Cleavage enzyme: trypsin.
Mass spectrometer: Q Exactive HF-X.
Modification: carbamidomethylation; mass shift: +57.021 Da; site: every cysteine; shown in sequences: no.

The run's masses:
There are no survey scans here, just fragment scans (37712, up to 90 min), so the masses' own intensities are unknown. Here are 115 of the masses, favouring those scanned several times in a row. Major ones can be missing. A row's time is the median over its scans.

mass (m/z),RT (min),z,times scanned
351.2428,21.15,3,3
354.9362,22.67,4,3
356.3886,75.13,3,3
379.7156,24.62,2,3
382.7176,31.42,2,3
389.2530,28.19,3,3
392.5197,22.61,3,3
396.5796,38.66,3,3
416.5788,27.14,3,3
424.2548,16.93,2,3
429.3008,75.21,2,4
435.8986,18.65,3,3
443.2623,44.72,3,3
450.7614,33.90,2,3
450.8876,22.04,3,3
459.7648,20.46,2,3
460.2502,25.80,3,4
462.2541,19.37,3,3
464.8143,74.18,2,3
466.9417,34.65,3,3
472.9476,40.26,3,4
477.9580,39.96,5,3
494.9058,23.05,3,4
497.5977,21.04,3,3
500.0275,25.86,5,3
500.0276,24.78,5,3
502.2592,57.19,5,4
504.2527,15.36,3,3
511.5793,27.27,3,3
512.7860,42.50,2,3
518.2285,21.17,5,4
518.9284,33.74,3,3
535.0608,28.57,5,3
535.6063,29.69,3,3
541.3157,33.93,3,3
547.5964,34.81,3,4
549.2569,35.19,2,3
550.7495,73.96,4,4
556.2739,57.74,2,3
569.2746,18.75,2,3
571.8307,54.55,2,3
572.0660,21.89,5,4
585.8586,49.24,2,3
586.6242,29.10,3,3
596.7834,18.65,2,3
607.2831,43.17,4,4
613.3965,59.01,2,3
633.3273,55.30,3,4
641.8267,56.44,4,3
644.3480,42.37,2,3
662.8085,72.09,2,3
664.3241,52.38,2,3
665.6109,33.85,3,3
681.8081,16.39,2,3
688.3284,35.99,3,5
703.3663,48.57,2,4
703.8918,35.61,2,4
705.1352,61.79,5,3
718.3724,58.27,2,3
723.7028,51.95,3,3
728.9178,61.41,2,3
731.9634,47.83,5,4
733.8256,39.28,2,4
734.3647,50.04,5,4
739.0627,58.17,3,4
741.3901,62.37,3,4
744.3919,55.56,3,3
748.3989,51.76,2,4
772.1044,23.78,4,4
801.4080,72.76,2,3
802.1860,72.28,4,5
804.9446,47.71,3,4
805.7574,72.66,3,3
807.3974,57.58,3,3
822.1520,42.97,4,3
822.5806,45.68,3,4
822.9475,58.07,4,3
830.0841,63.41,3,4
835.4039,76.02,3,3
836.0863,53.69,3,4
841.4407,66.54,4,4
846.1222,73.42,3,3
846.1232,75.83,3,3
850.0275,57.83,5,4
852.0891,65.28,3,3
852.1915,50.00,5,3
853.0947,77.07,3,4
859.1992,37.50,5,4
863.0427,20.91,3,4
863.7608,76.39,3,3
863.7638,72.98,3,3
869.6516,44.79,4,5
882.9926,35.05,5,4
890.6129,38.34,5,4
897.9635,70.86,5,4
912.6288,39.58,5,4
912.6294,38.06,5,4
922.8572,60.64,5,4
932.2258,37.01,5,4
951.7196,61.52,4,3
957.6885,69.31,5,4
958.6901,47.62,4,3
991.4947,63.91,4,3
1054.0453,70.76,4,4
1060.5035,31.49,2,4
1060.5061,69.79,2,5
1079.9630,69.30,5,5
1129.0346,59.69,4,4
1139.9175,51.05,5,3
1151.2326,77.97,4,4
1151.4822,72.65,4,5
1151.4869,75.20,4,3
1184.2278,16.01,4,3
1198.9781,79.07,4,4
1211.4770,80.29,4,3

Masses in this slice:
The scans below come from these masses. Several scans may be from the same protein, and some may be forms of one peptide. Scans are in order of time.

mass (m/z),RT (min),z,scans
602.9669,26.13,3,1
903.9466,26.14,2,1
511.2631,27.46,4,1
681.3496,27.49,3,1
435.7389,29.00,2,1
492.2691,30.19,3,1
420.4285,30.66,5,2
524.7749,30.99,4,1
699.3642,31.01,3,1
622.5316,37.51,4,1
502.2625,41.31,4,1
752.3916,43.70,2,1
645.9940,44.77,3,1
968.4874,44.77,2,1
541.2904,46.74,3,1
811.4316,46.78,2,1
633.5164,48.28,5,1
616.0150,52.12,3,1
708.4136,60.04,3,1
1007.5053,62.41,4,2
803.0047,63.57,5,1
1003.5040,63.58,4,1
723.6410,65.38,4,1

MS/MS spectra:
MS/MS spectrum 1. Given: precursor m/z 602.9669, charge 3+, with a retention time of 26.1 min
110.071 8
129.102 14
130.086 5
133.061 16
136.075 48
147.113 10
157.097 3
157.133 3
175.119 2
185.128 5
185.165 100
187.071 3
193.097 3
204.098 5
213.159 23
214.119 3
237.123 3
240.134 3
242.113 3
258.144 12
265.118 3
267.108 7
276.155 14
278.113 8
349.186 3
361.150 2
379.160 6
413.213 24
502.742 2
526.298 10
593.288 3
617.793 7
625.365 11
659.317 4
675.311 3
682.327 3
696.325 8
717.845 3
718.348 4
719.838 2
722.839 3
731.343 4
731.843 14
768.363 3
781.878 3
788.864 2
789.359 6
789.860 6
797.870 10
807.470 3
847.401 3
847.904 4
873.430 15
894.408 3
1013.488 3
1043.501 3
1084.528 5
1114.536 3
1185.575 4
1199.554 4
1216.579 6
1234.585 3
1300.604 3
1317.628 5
ID: LASPGFPDKYANNQER [99%]
Explained peaks:
y1: 175.119
y6: 731.343
y7: 894.408
y10: 1234.585
y10 2+: 617.793
y12 2+: 719.838
y13 2+: 768.363
y15 2+: 847.401
b2: 185.128
y4-NH3 2+: 265.118
y10-H2O: 1216.579
y11-H2O 2+: 682.327
a2: 157.133
immonium Y: 136.075
y15 2+ iso1: 847.904

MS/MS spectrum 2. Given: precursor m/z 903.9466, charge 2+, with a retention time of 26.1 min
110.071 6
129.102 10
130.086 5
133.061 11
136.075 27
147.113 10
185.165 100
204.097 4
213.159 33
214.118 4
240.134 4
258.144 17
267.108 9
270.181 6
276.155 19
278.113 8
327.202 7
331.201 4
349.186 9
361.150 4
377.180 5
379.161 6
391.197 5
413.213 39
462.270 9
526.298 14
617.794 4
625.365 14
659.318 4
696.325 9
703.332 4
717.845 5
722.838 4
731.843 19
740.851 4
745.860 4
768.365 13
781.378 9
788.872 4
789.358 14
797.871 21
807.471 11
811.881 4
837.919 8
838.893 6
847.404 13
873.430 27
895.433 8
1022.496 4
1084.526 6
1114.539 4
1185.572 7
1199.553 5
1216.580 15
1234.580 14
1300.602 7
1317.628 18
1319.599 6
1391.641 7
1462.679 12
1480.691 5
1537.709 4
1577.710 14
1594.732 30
Same neutral mass as scan 1, at another charge and at about the same time. The peaks in common include that scan's y10, y10 2+, y13 2+ and y15 2+.
ID: LASPGFPDKYANNQER [90%]
Explained peaks:
y8: 1022.496
y10: 1234.580
y10 2+: 617.794
y13 2+: 768.365
y14 2+: 811.881
y15 2+: 847.404
y10-H2O: 1216.580
y15-NH3 2+: 838.893
parent-NH3 2+: 895.433
immonium Y: 136.075

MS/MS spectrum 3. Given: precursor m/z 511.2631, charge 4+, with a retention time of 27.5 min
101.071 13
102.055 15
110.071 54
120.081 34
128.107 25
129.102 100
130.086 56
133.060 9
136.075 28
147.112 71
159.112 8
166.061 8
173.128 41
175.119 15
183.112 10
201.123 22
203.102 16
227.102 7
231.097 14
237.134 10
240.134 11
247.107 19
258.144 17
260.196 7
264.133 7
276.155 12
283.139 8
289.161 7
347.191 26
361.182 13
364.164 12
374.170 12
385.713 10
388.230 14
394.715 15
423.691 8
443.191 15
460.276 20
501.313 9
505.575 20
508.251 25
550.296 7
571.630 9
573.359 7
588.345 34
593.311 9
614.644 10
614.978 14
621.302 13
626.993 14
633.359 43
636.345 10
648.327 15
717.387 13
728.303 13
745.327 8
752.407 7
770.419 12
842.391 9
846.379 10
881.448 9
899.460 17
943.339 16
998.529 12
ID: VTEARPGSM[+15.9949]VVEHPEFLK [98%]
Explained peaks:
y1: 147.112
y2: 260.196
y5: 633.359
y6: 770.419
y6 2+: 385.713
y7: 899.460
y8: 998.529
y15 3+: 571.630
y16 3+: 614.644
y17 3+: 648.327
b2: 201.123
y1-H2O: 129.102
y1-NH3: 130.086
y6-H2O: 752.407
y7-H2O: 881.448
b2-H2O: 183.112
b6-H2O: 636.345
b7-H2O 2+: 347.191
a2: 173.128
TE-CO internal: 203.102
PE internal: 227.102
TE internal: 231.097
EHP internal: 364.164
PEF internal: 374.170
immonium E: 102.055
immonium H: 110.071
immonium F: 120.081
y16 3+ iso1: 614.978

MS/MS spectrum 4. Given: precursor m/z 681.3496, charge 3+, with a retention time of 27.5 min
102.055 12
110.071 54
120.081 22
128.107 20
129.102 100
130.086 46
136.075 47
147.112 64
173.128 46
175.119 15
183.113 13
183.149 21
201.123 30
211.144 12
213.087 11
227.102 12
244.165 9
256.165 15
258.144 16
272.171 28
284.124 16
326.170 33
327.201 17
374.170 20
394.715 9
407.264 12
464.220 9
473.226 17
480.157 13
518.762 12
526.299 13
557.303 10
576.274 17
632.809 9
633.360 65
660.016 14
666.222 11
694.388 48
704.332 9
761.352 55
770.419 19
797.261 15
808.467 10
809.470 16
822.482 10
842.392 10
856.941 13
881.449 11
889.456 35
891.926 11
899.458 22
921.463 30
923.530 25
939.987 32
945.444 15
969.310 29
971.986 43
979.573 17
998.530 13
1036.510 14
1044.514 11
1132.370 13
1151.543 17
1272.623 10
The same neutral mass as scan 3, at another charge and at about the same time. Shared peaks include that scan's b2, y1, y5, y6, y7 and y8.
ID: VTEARPGSM[+15.9949]VVEHPEFLK [98%]
Explained peaks:
y1: 147.112
y3: 407.264
y5: 633.360
y6: 770.419
y7: 899.458
y8: 998.530
y15 2+: 856.941
y16 2+: 921.463
y17 2+: 971.986
b2: 201.123
b5: 557.303
b9: 945.444
b9 2+: 473.226
b10: 1044.514
b12: 1272.623
b16 2+: 891.926
y1-H2O: 129.102
y1-NH3: 130.086
y7-H2O: 881.449
y17-CH4SO 2+: 939.987
b2-H2O: 183.113
b9-H2O 2+: 464.220
a2: 173.128
parent-CH4SO 3+: 660.016
PE internal: 227.102
PEF internal: 374.170
immonium E: 102.055
immonium H: 110.071
immonium F: 120.081
Likely also present: GVVALTKPVPEPR [z=2] - y1 175.119, b3 256.165, y2 272.171, b4 327.201, y6 694.388, y7 822.482, y8 923.530

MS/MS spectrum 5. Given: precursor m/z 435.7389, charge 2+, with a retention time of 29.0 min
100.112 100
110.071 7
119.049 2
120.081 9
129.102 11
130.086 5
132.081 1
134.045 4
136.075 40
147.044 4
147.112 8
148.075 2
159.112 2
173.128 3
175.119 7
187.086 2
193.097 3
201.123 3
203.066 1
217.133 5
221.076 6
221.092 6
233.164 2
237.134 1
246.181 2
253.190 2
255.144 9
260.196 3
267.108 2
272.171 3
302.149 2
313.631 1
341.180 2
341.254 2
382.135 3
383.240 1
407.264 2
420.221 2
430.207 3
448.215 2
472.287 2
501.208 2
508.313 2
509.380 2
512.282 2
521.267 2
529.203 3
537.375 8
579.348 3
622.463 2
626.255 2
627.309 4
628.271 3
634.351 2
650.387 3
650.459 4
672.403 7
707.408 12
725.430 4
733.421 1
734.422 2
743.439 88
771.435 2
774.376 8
ID: YGAATFIK [99%]
Explained peaks:
y1: 147.112
y2: 260.196
y3: 407.264
y4: 508.313
y5: 579.348
y6: 650.387
y7: 707.408
b2: 221.092
y1-H2O: 129.102
y1-NH3: 130.086
a2: 193.097
immonium F: 120.081
immonium Y: 136.075

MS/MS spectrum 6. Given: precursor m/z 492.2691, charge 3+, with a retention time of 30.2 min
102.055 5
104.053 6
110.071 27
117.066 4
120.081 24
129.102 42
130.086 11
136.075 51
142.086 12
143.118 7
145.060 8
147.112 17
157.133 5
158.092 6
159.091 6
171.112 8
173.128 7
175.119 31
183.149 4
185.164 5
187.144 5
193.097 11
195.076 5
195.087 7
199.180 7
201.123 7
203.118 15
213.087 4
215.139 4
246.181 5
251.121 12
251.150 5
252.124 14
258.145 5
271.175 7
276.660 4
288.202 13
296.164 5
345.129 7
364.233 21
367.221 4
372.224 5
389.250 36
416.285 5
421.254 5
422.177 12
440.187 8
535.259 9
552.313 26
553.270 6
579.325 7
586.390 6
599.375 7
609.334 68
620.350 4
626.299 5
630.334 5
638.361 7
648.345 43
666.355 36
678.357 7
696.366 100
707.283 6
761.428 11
ID: ILHGTGSISGYTLR [99%]
Explained peaks:
y1: 175.119
y2: 288.202
y3: 389.250
y4: 552.313
y4 2+: 276.660
y5: 609.334
y6: 696.366
b3: 364.233
b4: 421.254
b6: 579.325
b7: 666.355
y1-NH3: 158.092
y2-NH3: 271.175
y3-NH3: 372.224
y5-H2O 2+: 296.164
y6-H2O: 678.357
b7-H2O: 648.345
b8-H2O: 761.428
a2: 199.180
a7: 638.361
GS-CO internal: 117.066
GS internal: 145.060
SI-CO internal: 173.128
TL-CO internal: 187.144
HG internal: 195.087
SI internal: 201.123
TL internal: 215.139
LH internal: 251.150
GSI internal: 258.145
immonium H: 110.071
immonium Y: 136.075

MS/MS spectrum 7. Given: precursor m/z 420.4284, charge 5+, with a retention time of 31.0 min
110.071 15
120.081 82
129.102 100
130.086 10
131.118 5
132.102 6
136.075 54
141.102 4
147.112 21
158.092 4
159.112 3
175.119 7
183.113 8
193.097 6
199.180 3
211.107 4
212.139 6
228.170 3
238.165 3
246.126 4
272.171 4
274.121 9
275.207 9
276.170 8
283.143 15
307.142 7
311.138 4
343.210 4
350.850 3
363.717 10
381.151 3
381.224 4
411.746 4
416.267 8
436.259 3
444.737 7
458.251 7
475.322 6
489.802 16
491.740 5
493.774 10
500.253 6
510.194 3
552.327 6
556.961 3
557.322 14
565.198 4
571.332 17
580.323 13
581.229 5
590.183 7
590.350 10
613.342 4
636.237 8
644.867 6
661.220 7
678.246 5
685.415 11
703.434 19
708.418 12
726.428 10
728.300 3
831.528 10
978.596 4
ID: LNAEHDGAFYFKIDTVKK with an M+2 precursor [85%]; else none of these [15%]
Explained peaks:
y1: 147.112
y2: 275.207
y4: 475.322
y4 2+: 238.165
y4 3+: 159.112
y5: 590.350
y6: 703.434
y7: 831.528
y7 2+: 416.267
y8: 978.596
y8 2+: 489.802
y9 2+: 571.332
y9 3+: 381.224
y10 2+: 644.867
y14 3+: 556.961
b5 2+: 283.143
y1-H2O: 129.102
y1-NH3: 130.086
b2-NH3: 211.107
VK internal: 228.170
FK internal: 276.170
FY internal: 311.138
HDGA internal: 381.151
immonium H: 110.071
immonium F: 120.081
immonium Y: 136.075

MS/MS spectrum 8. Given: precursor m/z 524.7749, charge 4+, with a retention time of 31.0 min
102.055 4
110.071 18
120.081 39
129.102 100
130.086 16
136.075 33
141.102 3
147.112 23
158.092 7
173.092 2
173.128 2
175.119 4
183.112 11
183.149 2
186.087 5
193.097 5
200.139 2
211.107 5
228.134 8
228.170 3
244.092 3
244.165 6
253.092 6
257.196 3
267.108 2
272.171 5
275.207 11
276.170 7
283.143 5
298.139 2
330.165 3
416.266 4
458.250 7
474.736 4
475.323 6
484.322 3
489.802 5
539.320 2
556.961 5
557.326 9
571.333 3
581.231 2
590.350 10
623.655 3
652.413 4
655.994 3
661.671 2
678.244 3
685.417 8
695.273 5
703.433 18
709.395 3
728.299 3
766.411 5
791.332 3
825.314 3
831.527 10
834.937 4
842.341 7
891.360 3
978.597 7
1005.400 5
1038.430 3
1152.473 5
ID: LNAEHDGAFYFKIDTVKK [99%]
Explained peaks:
y1: 147.112
y2: 275.207
y4: 475.323
y5: 590.350
y6: 703.433
y7: 831.527
y7 2+: 416.266
y8: 978.597
y8 2+: 489.802
y9 2+: 571.333
y13 2+: 766.411
y14 2+: 834.937
y14 3+: 556.961
y16 3+: 623.655
y17 3+: 661.671
b2: 228.134
b5 2+: 283.143
y1-H2O: 129.102
y1-NH3: 130.086
y2-H2O: 257.196
y6-H2O: 685.417
b2-NH3: 211.107
b8-NH3: 791.332
a2: 200.139
NA-CO internal: 158.092
NA internal: 186.087
VK internal: 228.170
DGA internal: 244.092
HD internal: 253.092
EH internal: 267.108
FK internal: 276.170
IDT internal: 330.165
immonium E: 102.055
immonium H: 110.071
immonium F: 120.081
immonium Y: 136.075

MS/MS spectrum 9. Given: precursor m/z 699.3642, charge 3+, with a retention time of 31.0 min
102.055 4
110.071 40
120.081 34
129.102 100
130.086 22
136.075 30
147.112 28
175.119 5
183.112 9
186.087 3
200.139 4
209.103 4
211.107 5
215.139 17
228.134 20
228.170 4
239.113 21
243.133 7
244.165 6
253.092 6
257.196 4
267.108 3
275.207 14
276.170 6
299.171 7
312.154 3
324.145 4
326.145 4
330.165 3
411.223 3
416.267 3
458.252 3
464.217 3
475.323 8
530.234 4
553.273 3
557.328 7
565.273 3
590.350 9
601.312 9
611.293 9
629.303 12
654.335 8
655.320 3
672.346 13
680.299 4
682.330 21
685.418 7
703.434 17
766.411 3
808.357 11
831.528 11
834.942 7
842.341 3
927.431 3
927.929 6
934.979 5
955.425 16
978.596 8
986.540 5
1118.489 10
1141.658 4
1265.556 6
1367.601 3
The same neutral mass as scan 8, at another charge and at about the same time. Shared peaks include that scan's y4, y5, y6, y7, y7 2+, y8, y13 2+ and y14 2+.
ID: LNAEHDGAFYFKIDTVKK [99%]
Explained peaks:
y1: 147.112
y2: 275.207
y4: 475.323
y5: 590.350
y6: 703.434
y7: 831.528
y7 2+: 416.267
y8: 978.596
y9: 1141.658
y13 2+: 766.411
y14 2+: 834.942
y16 2+: 934.979
b2: 228.134
b3: 299.171
b5: 565.273
b6: 680.299
b8: 808.357
b9: 955.425
b10: 1118.489
b11: 1265.556
y1-H2O: 129.102
y1-NH3: 130.086
y2-H2O: 257.196
y6-H2O: 685.418
b2-NH3: 211.107
a2: 200.139
a9: 927.431
NA internal: 186.087
VK internal: 228.170
EH-CO internal: 239.113
HD internal: 253.092
EH internal: 267.108
FK internal: 276.170
IDT-H2O internal: 312.154
IDT internal: 330.165
immonium E: 102.055
immonium H: 110.071
immonium F: 120.081
immonium Y: 136.075

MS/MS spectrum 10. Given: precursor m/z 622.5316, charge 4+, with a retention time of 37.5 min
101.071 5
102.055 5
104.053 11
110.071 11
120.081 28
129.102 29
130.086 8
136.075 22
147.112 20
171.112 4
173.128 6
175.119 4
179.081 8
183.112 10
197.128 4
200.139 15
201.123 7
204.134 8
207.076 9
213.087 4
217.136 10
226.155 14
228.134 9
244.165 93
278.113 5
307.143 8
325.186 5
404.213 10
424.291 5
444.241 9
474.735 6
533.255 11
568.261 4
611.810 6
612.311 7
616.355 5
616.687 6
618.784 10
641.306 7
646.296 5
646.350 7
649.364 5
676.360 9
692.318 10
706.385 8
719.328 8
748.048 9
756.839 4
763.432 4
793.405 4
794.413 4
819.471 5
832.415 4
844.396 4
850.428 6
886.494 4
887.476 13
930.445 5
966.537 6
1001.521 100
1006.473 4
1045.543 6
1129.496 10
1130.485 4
ID: TPYHFPTMEFTENNDRTVCK [90%]
Explained peaks:
y1: 147.112
y2: 307.143
y8: 1006.473
y9 2+: 568.261
y10 2+: 618.784
y11 2+: 692.318
y12 2+: 756.839
b5: 646.296
b7: 844.396
y1-H2O: 129.102
y1-NH3: 130.086
a2: 171.112
immonium E: 102.055
immonium M: 104.053
immonium H: 110.071
immonium F: 120.081
immonium Y: 136.075

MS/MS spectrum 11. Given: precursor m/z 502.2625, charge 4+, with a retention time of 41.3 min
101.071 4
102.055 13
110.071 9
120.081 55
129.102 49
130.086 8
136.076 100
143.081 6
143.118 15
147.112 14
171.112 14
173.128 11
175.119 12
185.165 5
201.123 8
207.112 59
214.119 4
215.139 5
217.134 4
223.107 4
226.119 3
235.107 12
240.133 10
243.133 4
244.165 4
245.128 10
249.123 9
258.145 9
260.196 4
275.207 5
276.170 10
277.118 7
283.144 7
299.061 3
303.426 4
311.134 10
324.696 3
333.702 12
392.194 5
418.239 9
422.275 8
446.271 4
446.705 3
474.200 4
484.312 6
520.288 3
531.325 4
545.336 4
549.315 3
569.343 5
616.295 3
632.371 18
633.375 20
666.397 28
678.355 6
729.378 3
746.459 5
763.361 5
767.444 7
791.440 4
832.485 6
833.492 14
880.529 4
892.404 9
ID: AYFEKTQEELTPFFKK [99%]
Explained peaks:
y1: 147.112
y2: 275.207
y3: 422.275
y4: 569.343
y5: 666.397
y5 2+: 333.702
y6: 767.444
y7: 880.529
b2: 235.107
y1-H2O: 129.102
y1-NH3: 130.086
a2: 207.112
LT internal: 215.139
PF-CO internal: 217.134
EK-H2O internal: 240.133
EL internal: 243.133
PF internal: 245.128
FE-CO internal: 249.123
EK internal: 258.145
FK internal: 276.170
FE internal: 277.118
PFF internal: 392.194
PFFK internal: 520.288
immonium Q: 101.071
immonium E: 102.055
immonium F: 120.081
immonium Y: 136.076

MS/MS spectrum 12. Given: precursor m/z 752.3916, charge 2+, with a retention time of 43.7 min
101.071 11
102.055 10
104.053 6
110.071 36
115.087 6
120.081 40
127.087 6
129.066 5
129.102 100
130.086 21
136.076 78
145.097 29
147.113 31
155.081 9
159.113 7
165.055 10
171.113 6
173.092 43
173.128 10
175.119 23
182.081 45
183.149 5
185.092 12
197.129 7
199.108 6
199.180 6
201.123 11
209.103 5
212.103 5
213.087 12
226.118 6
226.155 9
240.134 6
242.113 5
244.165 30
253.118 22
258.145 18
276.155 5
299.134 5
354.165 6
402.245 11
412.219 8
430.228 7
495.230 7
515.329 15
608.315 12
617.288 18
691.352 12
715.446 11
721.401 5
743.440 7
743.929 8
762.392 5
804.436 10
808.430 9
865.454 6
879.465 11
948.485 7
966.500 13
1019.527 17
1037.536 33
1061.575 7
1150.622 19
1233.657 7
ID: ATSGLLGAHASAITAY [99%]
Explained peaks:
y1: 182.081
y2: 253.118
y3: 354.165
b2: 173.092
b5: 430.228
b9: 808.430
b10: 879.465
b11: 966.500
b12: 1037.536
b13: 1150.622
b2-H2O: 155.081
b3-H2O: 242.113
b4-H2O: 299.134
b5-H2O: 412.219
b11-H2O: 948.485
b12-H2O: 1019.527
b14-H2O: 1233.657
a2: 145.097
GA-CO internal: 101.071
GA internal: 129.066
GL internal: 171.113
AH internal: 209.103
SGL-H2O internal: 240.134
SGL internal: 258.145
immonium H: 110.071
immonium Y: 136.076

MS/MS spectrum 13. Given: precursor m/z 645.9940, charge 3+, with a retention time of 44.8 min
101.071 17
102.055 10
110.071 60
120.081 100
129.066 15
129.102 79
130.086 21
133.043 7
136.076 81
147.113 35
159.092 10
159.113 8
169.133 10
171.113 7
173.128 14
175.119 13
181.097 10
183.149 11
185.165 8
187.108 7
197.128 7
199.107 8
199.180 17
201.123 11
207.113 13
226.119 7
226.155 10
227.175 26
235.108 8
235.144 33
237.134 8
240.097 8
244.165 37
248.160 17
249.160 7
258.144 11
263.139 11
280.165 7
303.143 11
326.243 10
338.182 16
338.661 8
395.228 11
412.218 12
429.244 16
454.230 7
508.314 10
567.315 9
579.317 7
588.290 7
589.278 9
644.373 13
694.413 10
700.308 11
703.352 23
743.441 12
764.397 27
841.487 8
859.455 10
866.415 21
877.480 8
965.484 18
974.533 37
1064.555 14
ID: VYPTVNCQPLGQTSLMK [90%]
Explained peaks:
y1: 147.113
y5: 579.317
y7: 764.397
y8: 877.480
y9: 974.533
b2: 263.139
y1-H2O: 129.102
y1-NH3: 130.086
a2: 235.144
PTVN internal: 412.218
PTVNCQ internal: 700.308
immonium Q: 101.071
immonium C(cam): 133.043
immonium Y: 136.076
Likely also present: SLHVLDTFDGHFDGVPVVSKGPQK [z=4] - b2 201.123, b3 338.182, y4 429.244, y6 644.373, y7 743.441

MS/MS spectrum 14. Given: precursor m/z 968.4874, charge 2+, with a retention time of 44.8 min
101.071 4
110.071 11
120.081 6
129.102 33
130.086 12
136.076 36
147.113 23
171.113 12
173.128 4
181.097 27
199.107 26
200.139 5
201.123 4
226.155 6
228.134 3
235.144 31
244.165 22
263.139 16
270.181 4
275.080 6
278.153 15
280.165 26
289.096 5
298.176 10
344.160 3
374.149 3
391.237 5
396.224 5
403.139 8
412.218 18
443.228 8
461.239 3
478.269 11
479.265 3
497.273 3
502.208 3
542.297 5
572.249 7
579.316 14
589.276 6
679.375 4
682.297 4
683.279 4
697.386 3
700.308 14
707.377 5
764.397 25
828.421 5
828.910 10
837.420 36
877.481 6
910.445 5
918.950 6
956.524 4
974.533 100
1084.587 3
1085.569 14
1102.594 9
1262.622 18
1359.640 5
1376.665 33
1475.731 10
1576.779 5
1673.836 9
Same neutral mass as scan 13, in a different charge state and at about the same time. Recurring here: scan 13's b2, y1, y5, y7, y8 and y9.
ID: VYPTVNCQPLGQTSLMK [99%]
Explained peaks:
y1: 147.113
y2: 278.153
y3: 391.237
y4: 478.269
y5: 579.316
y6: 707.377
y7: 764.397
y8: 877.481
y9: 974.533
y10: 1102.594
y11: 1262.622
y12: 1376.665
y13: 1475.731
y14: 1576.779
y15: 1673.836
y15 2+: 837.420
y16 2+: 918.950
b2: 263.139
b4: 461.239
y1-H2O: 129.102
y1-NH3: 130.086
y9-H2O: 956.524
y10-H2O: 1084.587
y10-NH3: 1085.569
y12-NH3: 1359.640
y15-H2O 2+: 828.421
y15-NH3 2+: 828.910
y16-NH3 2+: 910.445
b4-H2O: 443.228
b5-H2O: 542.297
a2: 235.144
LG internal: 171.113
TV-CO internal: 173.128
PT-H2O internal: 181.097
PT internal: 199.107
TV internal: 201.123
NC internal: 275.080
PTV-H2O internal: 280.165
CQ internal: 289.096
PTV internal: 298.176
VNC internal: 374.149
QPLG internal: 396.224
NCQ internal: 403.139
PTVN internal: 412.218
PLGQT internal: 497.273
VNCQ internal: 502.208
PTVNC internal: 572.249
PTVNCQ internal: 700.308
immonium Q: 101.071
immonium Y: 136.076

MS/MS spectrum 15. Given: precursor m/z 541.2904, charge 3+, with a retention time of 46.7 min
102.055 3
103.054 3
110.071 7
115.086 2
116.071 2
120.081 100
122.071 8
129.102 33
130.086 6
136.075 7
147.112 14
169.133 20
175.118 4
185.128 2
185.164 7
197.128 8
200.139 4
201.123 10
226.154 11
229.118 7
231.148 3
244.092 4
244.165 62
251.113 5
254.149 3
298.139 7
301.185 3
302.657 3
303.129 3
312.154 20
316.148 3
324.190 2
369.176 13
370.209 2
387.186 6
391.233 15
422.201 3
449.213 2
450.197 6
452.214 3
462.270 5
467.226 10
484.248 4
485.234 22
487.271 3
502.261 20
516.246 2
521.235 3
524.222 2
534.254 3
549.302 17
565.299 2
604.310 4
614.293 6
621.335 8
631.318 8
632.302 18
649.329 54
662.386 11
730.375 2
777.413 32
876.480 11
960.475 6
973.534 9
ID: KATSNFPVDLSAFPK [99%]
Explained peaks:
y1: 147.112
y2: 244.165
y3: 391.233
y4: 462.270
y5: 549.302
y6: 662.386
y7: 777.413
y8: 876.480
y9: 973.534
y9 2+: 487.271
b2: 200.139
b3: 301.185
b5: 502.261
b6: 649.329
b9: 960.475
y1-H2O: 129.102
y1-NH3: 130.086
y2-H2O: 226.154
b4-H2O: 370.209
b5-H2O: 484.248
b5-NH3: 485.234
b6-H2O: 631.318
b6-NH3: 632.302
a6: 621.335
PV-CO internal: 169.133
PV internal: 197.128
LS internal: 201.123
DL internal: 229.118
DLS-H2O internal: 298.139
TSN internal: 303.129
PVD internal: 312.154
DLS internal: 316.148
DLSA internal: 387.186
TSNF internal: 450.197
immonium F: 120.081

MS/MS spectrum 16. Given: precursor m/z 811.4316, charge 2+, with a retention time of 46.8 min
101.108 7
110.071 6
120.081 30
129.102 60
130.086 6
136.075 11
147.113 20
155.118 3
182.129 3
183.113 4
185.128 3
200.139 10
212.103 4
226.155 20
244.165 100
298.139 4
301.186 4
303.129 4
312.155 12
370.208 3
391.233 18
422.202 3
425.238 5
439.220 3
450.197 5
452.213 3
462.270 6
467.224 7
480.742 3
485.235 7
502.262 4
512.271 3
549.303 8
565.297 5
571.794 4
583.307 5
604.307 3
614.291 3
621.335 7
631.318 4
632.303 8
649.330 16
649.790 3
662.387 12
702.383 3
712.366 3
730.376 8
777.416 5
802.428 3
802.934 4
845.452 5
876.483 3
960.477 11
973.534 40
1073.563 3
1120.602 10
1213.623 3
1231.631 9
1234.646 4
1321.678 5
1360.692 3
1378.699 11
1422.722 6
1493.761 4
The same neutral mass as scan 15, at another charge and at about the same time. The peaks in common include scan 15's y2, y3, y4, y5, y6, y7, y8 and y9.
ID: KATSNFPVDLSAFPK [99%]
Explained peaks:
y1: 147.113
y2: 244.165
y3: 391.233
y4: 462.270
y5: 549.303
y6: 662.387
y7: 777.416
y8: 876.483
y9: 973.534
y10: 1120.602
y11: 1234.646
y12: 1321.678
y13: 1422.722
y14: 1493.761
b2: 200.139
b3: 301.186
b5: 502.262
b6: 649.330
b8: 845.452
b9: 960.477
b9 2+: 480.742
b10: 1073.563
b12: 1231.631
b13: 1378.699
y1-H2O: 129.102
y1-NH3: 130.086
y2-H2O: 226.155
b2-H2O: 182.129
b2-NH3: 183.113
b4-H2O: 370.208
b5-NH3: 485.235
b6-H2O: 631.318
b6-NH3: 632.303
b11-H2O 2+: 571.794
b12-H2O: 1213.623
b13-H2O: 1360.692
a1: 101.108
a6: 621.335
parent-H2O 2+: 802.428
TSN internal: 303.129
PVD internal: 312.155
PVDL internal: 425.238
TSNF internal: 450.197
PVDLS internal: 512.271
PVDLSA internal: 583.307
immonium F: 120.081
parent-H2O 2+ iso1: 802.934

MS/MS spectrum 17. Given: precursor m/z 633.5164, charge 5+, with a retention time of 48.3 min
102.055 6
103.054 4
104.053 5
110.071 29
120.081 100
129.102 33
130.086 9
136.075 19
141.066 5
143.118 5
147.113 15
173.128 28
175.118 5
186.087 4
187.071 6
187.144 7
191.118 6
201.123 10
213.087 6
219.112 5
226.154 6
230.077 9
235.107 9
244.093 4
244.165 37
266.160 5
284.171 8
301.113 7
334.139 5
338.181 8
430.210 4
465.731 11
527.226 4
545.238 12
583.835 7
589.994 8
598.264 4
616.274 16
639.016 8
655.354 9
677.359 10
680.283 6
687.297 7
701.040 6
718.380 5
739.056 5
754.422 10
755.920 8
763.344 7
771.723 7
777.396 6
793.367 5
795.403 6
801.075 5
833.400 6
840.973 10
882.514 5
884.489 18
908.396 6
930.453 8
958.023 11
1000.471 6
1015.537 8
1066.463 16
ID: MGIQDAFADNADFSGLTKDNGLKVSNVAHK [99%]
Explained peaks:
y1: 147.113
y2: 284.171
y6: 655.354
y7: 754.422
y8: 882.514
y11 2+: 583.835
y14 2+: 755.920
y16 2+: 840.973
y17 2+: 884.489
y17 3+: 589.994
y18 2+: 958.023
y18 3+: 639.016
y19 2+: 1015.537
y19 3+: 677.359
y20 3+: 701.040
y21 3+: 739.056
y22 3+: 777.396
y23 3+: 801.075
b4: 430.210
b5: 545.238
b6: 616.274
b7: 763.344
y1-H2O: 129.102
y1-NH3: 130.086
y2-H2O: 266.160
y3-NH3: 338.181
b5-H2O: 527.226
b6-H2O: 598.264
NA internal: 186.087
DA internal: 187.071
AF-CO internal: 191.118
AF internal: 219.112
DN internal: 230.077
FS internal: 235.107
QD internal: 244.093
ADN internal: 301.113
DAF internal: 334.139
immonium M: 104.053
immonium H: 110.071
immonium F: 120.081

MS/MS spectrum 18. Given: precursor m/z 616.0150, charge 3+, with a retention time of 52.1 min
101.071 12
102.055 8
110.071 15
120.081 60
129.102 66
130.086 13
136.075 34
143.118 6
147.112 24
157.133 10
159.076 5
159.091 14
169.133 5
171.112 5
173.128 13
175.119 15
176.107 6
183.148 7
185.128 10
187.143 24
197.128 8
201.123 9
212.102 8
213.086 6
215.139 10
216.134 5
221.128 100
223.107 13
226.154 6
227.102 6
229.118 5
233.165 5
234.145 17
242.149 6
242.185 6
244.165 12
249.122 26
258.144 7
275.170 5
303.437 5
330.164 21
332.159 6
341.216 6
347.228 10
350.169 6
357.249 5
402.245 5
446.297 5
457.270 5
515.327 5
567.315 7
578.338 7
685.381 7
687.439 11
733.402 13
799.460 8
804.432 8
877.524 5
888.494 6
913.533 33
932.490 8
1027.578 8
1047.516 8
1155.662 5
ID: TFTLDIKNPEGIAVISK [99%]
Explained peaks:
y1: 147.112
y2: 234.145
y3: 347.228
y4: 446.297
y7: 687.439
y9: 913.533
y9 2+: 457.270
y10: 1027.578
y11: 1155.662
y11 2+: 578.338
y15 2+: 799.460
b2: 249.122
b3: 350.169
y1-H2O: 129.102
y1-NH3: 130.086
y2-H2O: 216.134
y4-NH3 2+: 215.139
b3-H2O: 332.159
a2: 221.128
GI-CO internal: 143.118
IA-CO internal: 157.133
GI internal: 171.112
IS-CO internal: 173.128
IA internal: 185.128
IS internal: 201.123
NP internal: 212.102
PE internal: 227.102
LD internal: 229.118
GIA internal: 242.149
IK internal: 242.185
TLD internal: 330.164
GIAV internal: 341.216
PEGIAV internal: 567.315
immonium E: 102.055
immonium F: 120.081

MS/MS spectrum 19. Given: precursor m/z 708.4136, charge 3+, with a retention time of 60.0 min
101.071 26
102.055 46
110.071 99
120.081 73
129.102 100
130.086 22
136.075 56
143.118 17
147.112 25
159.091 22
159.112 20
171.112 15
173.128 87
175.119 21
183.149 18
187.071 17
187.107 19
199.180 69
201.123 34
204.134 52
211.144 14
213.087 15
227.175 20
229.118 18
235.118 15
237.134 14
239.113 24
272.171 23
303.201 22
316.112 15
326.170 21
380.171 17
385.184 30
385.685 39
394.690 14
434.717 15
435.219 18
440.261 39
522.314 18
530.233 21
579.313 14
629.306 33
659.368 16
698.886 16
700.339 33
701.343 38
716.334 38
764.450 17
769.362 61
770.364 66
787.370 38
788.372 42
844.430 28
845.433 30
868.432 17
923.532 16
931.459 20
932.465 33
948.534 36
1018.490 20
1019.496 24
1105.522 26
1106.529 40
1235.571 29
ID: ILGEELGFVKLHDLQLLGK with an M+1 precursor [75%]; else none of these [25%]
Explained peaks:
y1: 147.112
y2: 204.134
y3 2+: 159.112
y8: 923.532
y17 2+: 948.534
b2: 227.175
y1-H2O: 129.102
y1-NH3: 130.086
y2-NH3: 187.107
a2: 199.180
GEE internal: 316.112
immonium Q: 101.071
immonium E: 102.055
immonium H: 110.071
immonium F: 120.081

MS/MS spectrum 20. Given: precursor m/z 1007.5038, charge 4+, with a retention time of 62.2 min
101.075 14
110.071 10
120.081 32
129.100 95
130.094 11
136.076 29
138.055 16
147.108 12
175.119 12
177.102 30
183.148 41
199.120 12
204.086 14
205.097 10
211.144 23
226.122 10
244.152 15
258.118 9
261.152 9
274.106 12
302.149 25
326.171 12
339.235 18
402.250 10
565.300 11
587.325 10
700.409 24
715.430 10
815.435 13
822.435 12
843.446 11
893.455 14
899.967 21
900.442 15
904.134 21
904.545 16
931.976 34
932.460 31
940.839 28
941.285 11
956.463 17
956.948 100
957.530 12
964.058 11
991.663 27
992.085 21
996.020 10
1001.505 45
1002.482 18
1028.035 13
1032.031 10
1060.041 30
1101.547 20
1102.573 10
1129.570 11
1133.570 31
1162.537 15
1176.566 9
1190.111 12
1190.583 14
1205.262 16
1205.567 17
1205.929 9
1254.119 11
ID: GFPIKEDFLEQSEQLFGAKPM[+15.9949]SLTGMKGEDLANINR [55%]; else GFPIKEDFLEQSEQLFGAKPMSLTGM[+15.9949]KGEDLANINR [35%]
Same sequence; the site is what is uncertain.
Explained peaks (best match):
y1: 175.119
y3: 402.250
y5: 587.325
y6: 700.409
y7: 815.435
y9: 1001.505
y10 2+: 565.300
y17 2+: 931.976
y18 2+: 996.020
y20 2+: 1060.041
y21 2+: 1133.570
y22 2+: 1190.111
y23 2+: 1254.119
b2: 205.097
b3: 302.149
b24 3+: 904.134
y20-CH4SO 2+: 1028.035
a2: 177.102
immonium F: 120.081

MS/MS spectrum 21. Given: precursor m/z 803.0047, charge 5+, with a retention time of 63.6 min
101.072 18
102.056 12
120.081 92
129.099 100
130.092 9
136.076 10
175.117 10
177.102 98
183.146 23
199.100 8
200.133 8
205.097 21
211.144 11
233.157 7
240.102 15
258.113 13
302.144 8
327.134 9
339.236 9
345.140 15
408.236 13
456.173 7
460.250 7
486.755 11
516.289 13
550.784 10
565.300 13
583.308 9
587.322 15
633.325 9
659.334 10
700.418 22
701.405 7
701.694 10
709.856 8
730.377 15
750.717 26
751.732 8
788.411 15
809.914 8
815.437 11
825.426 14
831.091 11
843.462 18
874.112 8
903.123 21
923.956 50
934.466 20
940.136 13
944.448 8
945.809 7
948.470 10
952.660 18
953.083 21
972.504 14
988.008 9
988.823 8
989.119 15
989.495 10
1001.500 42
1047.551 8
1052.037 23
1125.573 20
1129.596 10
ID: GFPIKEDFLEQSEQLFGAKPMSLTGMKGEDLANINR [99%]
Explained peaks:
y1: 175.117
y4: 516.289
y5: 587.322
y7: 815.437
y9: 1001.500
y10: 1129.596
y10 2+: 565.300
y12 2+: 659.334
y13 2+: 709.856
y15 2+: 809.914
y17 2+: 923.956
y18 2+: 988.008
y20 2+: 1052.037
y20 3+: 701.694
y21 2+: 1125.573
y21 3+: 750.717
y22 3+: 788.411
y23 3+: 831.091
y24 3+: 874.112
y25 3+: 903.123
y26 3+: 945.809
y27 3+: 988.823
b2: 205.097
b8: 934.466
b9: 1047.551
a2: 177.102
PI internal: 211.144
PIK internal: 339.236
EQS internal: 345.140
PIKED internal: 583.308
PIKEDF internal: 730.377
immonium Q: 101.072
immonium E: 102.056
immonium F: 120.081

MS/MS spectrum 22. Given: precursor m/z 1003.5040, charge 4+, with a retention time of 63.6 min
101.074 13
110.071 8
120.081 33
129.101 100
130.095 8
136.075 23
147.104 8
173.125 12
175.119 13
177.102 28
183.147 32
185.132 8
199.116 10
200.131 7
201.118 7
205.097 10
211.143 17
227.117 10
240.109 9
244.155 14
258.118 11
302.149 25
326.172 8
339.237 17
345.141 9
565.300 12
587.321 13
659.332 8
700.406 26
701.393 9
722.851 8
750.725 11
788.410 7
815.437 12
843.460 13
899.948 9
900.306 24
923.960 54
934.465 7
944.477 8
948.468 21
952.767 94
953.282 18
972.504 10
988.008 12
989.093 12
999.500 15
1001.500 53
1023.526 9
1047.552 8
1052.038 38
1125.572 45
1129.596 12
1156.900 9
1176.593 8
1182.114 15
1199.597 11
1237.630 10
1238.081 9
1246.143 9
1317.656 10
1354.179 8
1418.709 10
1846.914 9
The same neutral mass as scan 21, at another charge and at about the same time. Recurring here: that scan's y10, y10 2+, y12 2+, y17 2+, y18 2+, y20 2+, y21 2+ and y22 3+.
ID: GFPIKEDFLEQSEQLFGAKPMSLTGMKGEDLANINR [99%]
Explained peaks:
y1: 175.119
y5: 587.321
y6: 700.406
y7: 815.437
y8: 944.477
y9: 1001.500
y10: 1129.596
y10 2+: 565.300
y12: 1317.656
y12 2+: 659.332
y13: 1418.709
y17: 1846.914
y17 2+: 923.960
y18 2+: 988.008
y19 2+: 1023.526
y20 2+: 1052.038
y21 2+: 1125.572
y22 2+: 1182.114
y22 3+: 788.410
y23 2+: 1246.143
y25 2+: 1354.179
y31 3+: 1156.900
y32 3+: 1199.597
b2: 205.097
b3: 302.149
b8: 934.465
b9: 1047.552
b10: 1176.593
y23-NH3 2+: 1237.630
a2: 177.102
PI internal: 211.143
PIK internal: 339.237
EQS internal: 345.141
immonium F: 120.081

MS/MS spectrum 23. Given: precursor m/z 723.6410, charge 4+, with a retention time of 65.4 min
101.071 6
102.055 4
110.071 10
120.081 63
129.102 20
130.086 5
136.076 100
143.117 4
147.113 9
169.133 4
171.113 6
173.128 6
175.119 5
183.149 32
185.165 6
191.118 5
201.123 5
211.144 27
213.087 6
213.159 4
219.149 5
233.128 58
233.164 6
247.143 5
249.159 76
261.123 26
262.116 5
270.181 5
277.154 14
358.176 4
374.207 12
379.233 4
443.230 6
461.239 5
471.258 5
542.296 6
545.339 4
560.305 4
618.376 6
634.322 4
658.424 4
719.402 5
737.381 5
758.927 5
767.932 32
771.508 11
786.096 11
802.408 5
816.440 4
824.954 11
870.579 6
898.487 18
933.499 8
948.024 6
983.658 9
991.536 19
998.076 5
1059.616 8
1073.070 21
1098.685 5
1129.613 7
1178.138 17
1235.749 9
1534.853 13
ID: YIPYPLYSVFNPSDHDLVLIRLEK [99%]
Explained peaks:
y1: 147.113
y4: 545.339
y5: 658.424
y6: 771.508
y7: 870.579
y8: 983.658
y9: 1098.685
y10: 1235.749
y10 2+: 618.376
y12 2+: 719.402
y13: 1534.853
y13 2+: 767.932
y14 2+: 824.954
y15 2+: 898.487
y16 2+: 948.024
y17 2+: 991.536
y18 2+: 1073.070
y19 2+: 1129.613
y20 2+: 1178.138
b2: 277.154
b3: 374.207
b5: 634.322
y1-H2O: 129.102
y1-NH3: 130.086
y13-H2O 2+: 758.927
y14-NH3 2+: 816.440
a2: 249.159
IP-CO internal: 183.149
LV-CO internal: 185.165
IP internal: 211.144
LV internal: 213.159
VF-CO internal: 219.149
PY-CO internal: 233.128
VF internal: 247.143
PY internal: 261.123
FN internal: 262.116
PYP internal: 358.176
PLYS internal: 461.239
IPYP internal: 471.258
PLYSV internal: 560.305
immonium E: 102.055
immonium H: 110.071
immonium F: 120.081
immonium Y: 136.076

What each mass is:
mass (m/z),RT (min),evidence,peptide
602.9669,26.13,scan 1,LASPGFPDKYANNQER
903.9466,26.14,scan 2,LASPGFPDKYANNQER
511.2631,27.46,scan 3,VTEARPGSM[+15.9949]VVEHPEFLK
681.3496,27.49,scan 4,VTEARPGSM[+15.9949]VVEHPEFLK
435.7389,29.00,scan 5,YGAATFIK
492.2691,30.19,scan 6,ILHGTGSISGYTLR
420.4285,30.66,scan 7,LNAEHDGAFYFKIDTVKK with an M+2 precursor
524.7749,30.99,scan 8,LNAEHDGAFYFKIDTVKK
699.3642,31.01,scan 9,LNAEHDGAFYFKIDTVKK
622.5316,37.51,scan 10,TPYHFPTMEFTENNDRTVCK
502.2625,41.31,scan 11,AYFEKTQEELTPFFKK
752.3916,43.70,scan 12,ATSGLLGAHASAITAY
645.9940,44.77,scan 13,VYPTVNCQPLGQTSLMK
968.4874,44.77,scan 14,VYPTVNCQPLGQTSLMK
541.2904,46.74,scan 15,KATSNFPVDLSAFPK
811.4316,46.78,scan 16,KATSNFPVDLSAFPK
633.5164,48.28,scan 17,MGIQDAFADNADFSGLTKDNGLKVSNVAHK
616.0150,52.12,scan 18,TFTLDIKNPEGIAVISK
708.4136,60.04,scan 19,ILGEELGFVKLHDLQLLGK with an M+1 precursor (uncertain)
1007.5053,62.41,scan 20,GFPIKEDFLEQSEQLFGAKPM[+15.9949]SLTGMKGEDLANINR (site uncertain)
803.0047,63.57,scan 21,GFPIKEDFLEQSEQLFGAKPMSLTGMKGEDLANINR
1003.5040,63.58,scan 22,GFPIKEDFLEQSEQLFGAKPMSLTGMKGEDLANINR
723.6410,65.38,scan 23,YIPYPLYSVFNPSDHDLVLIRLEK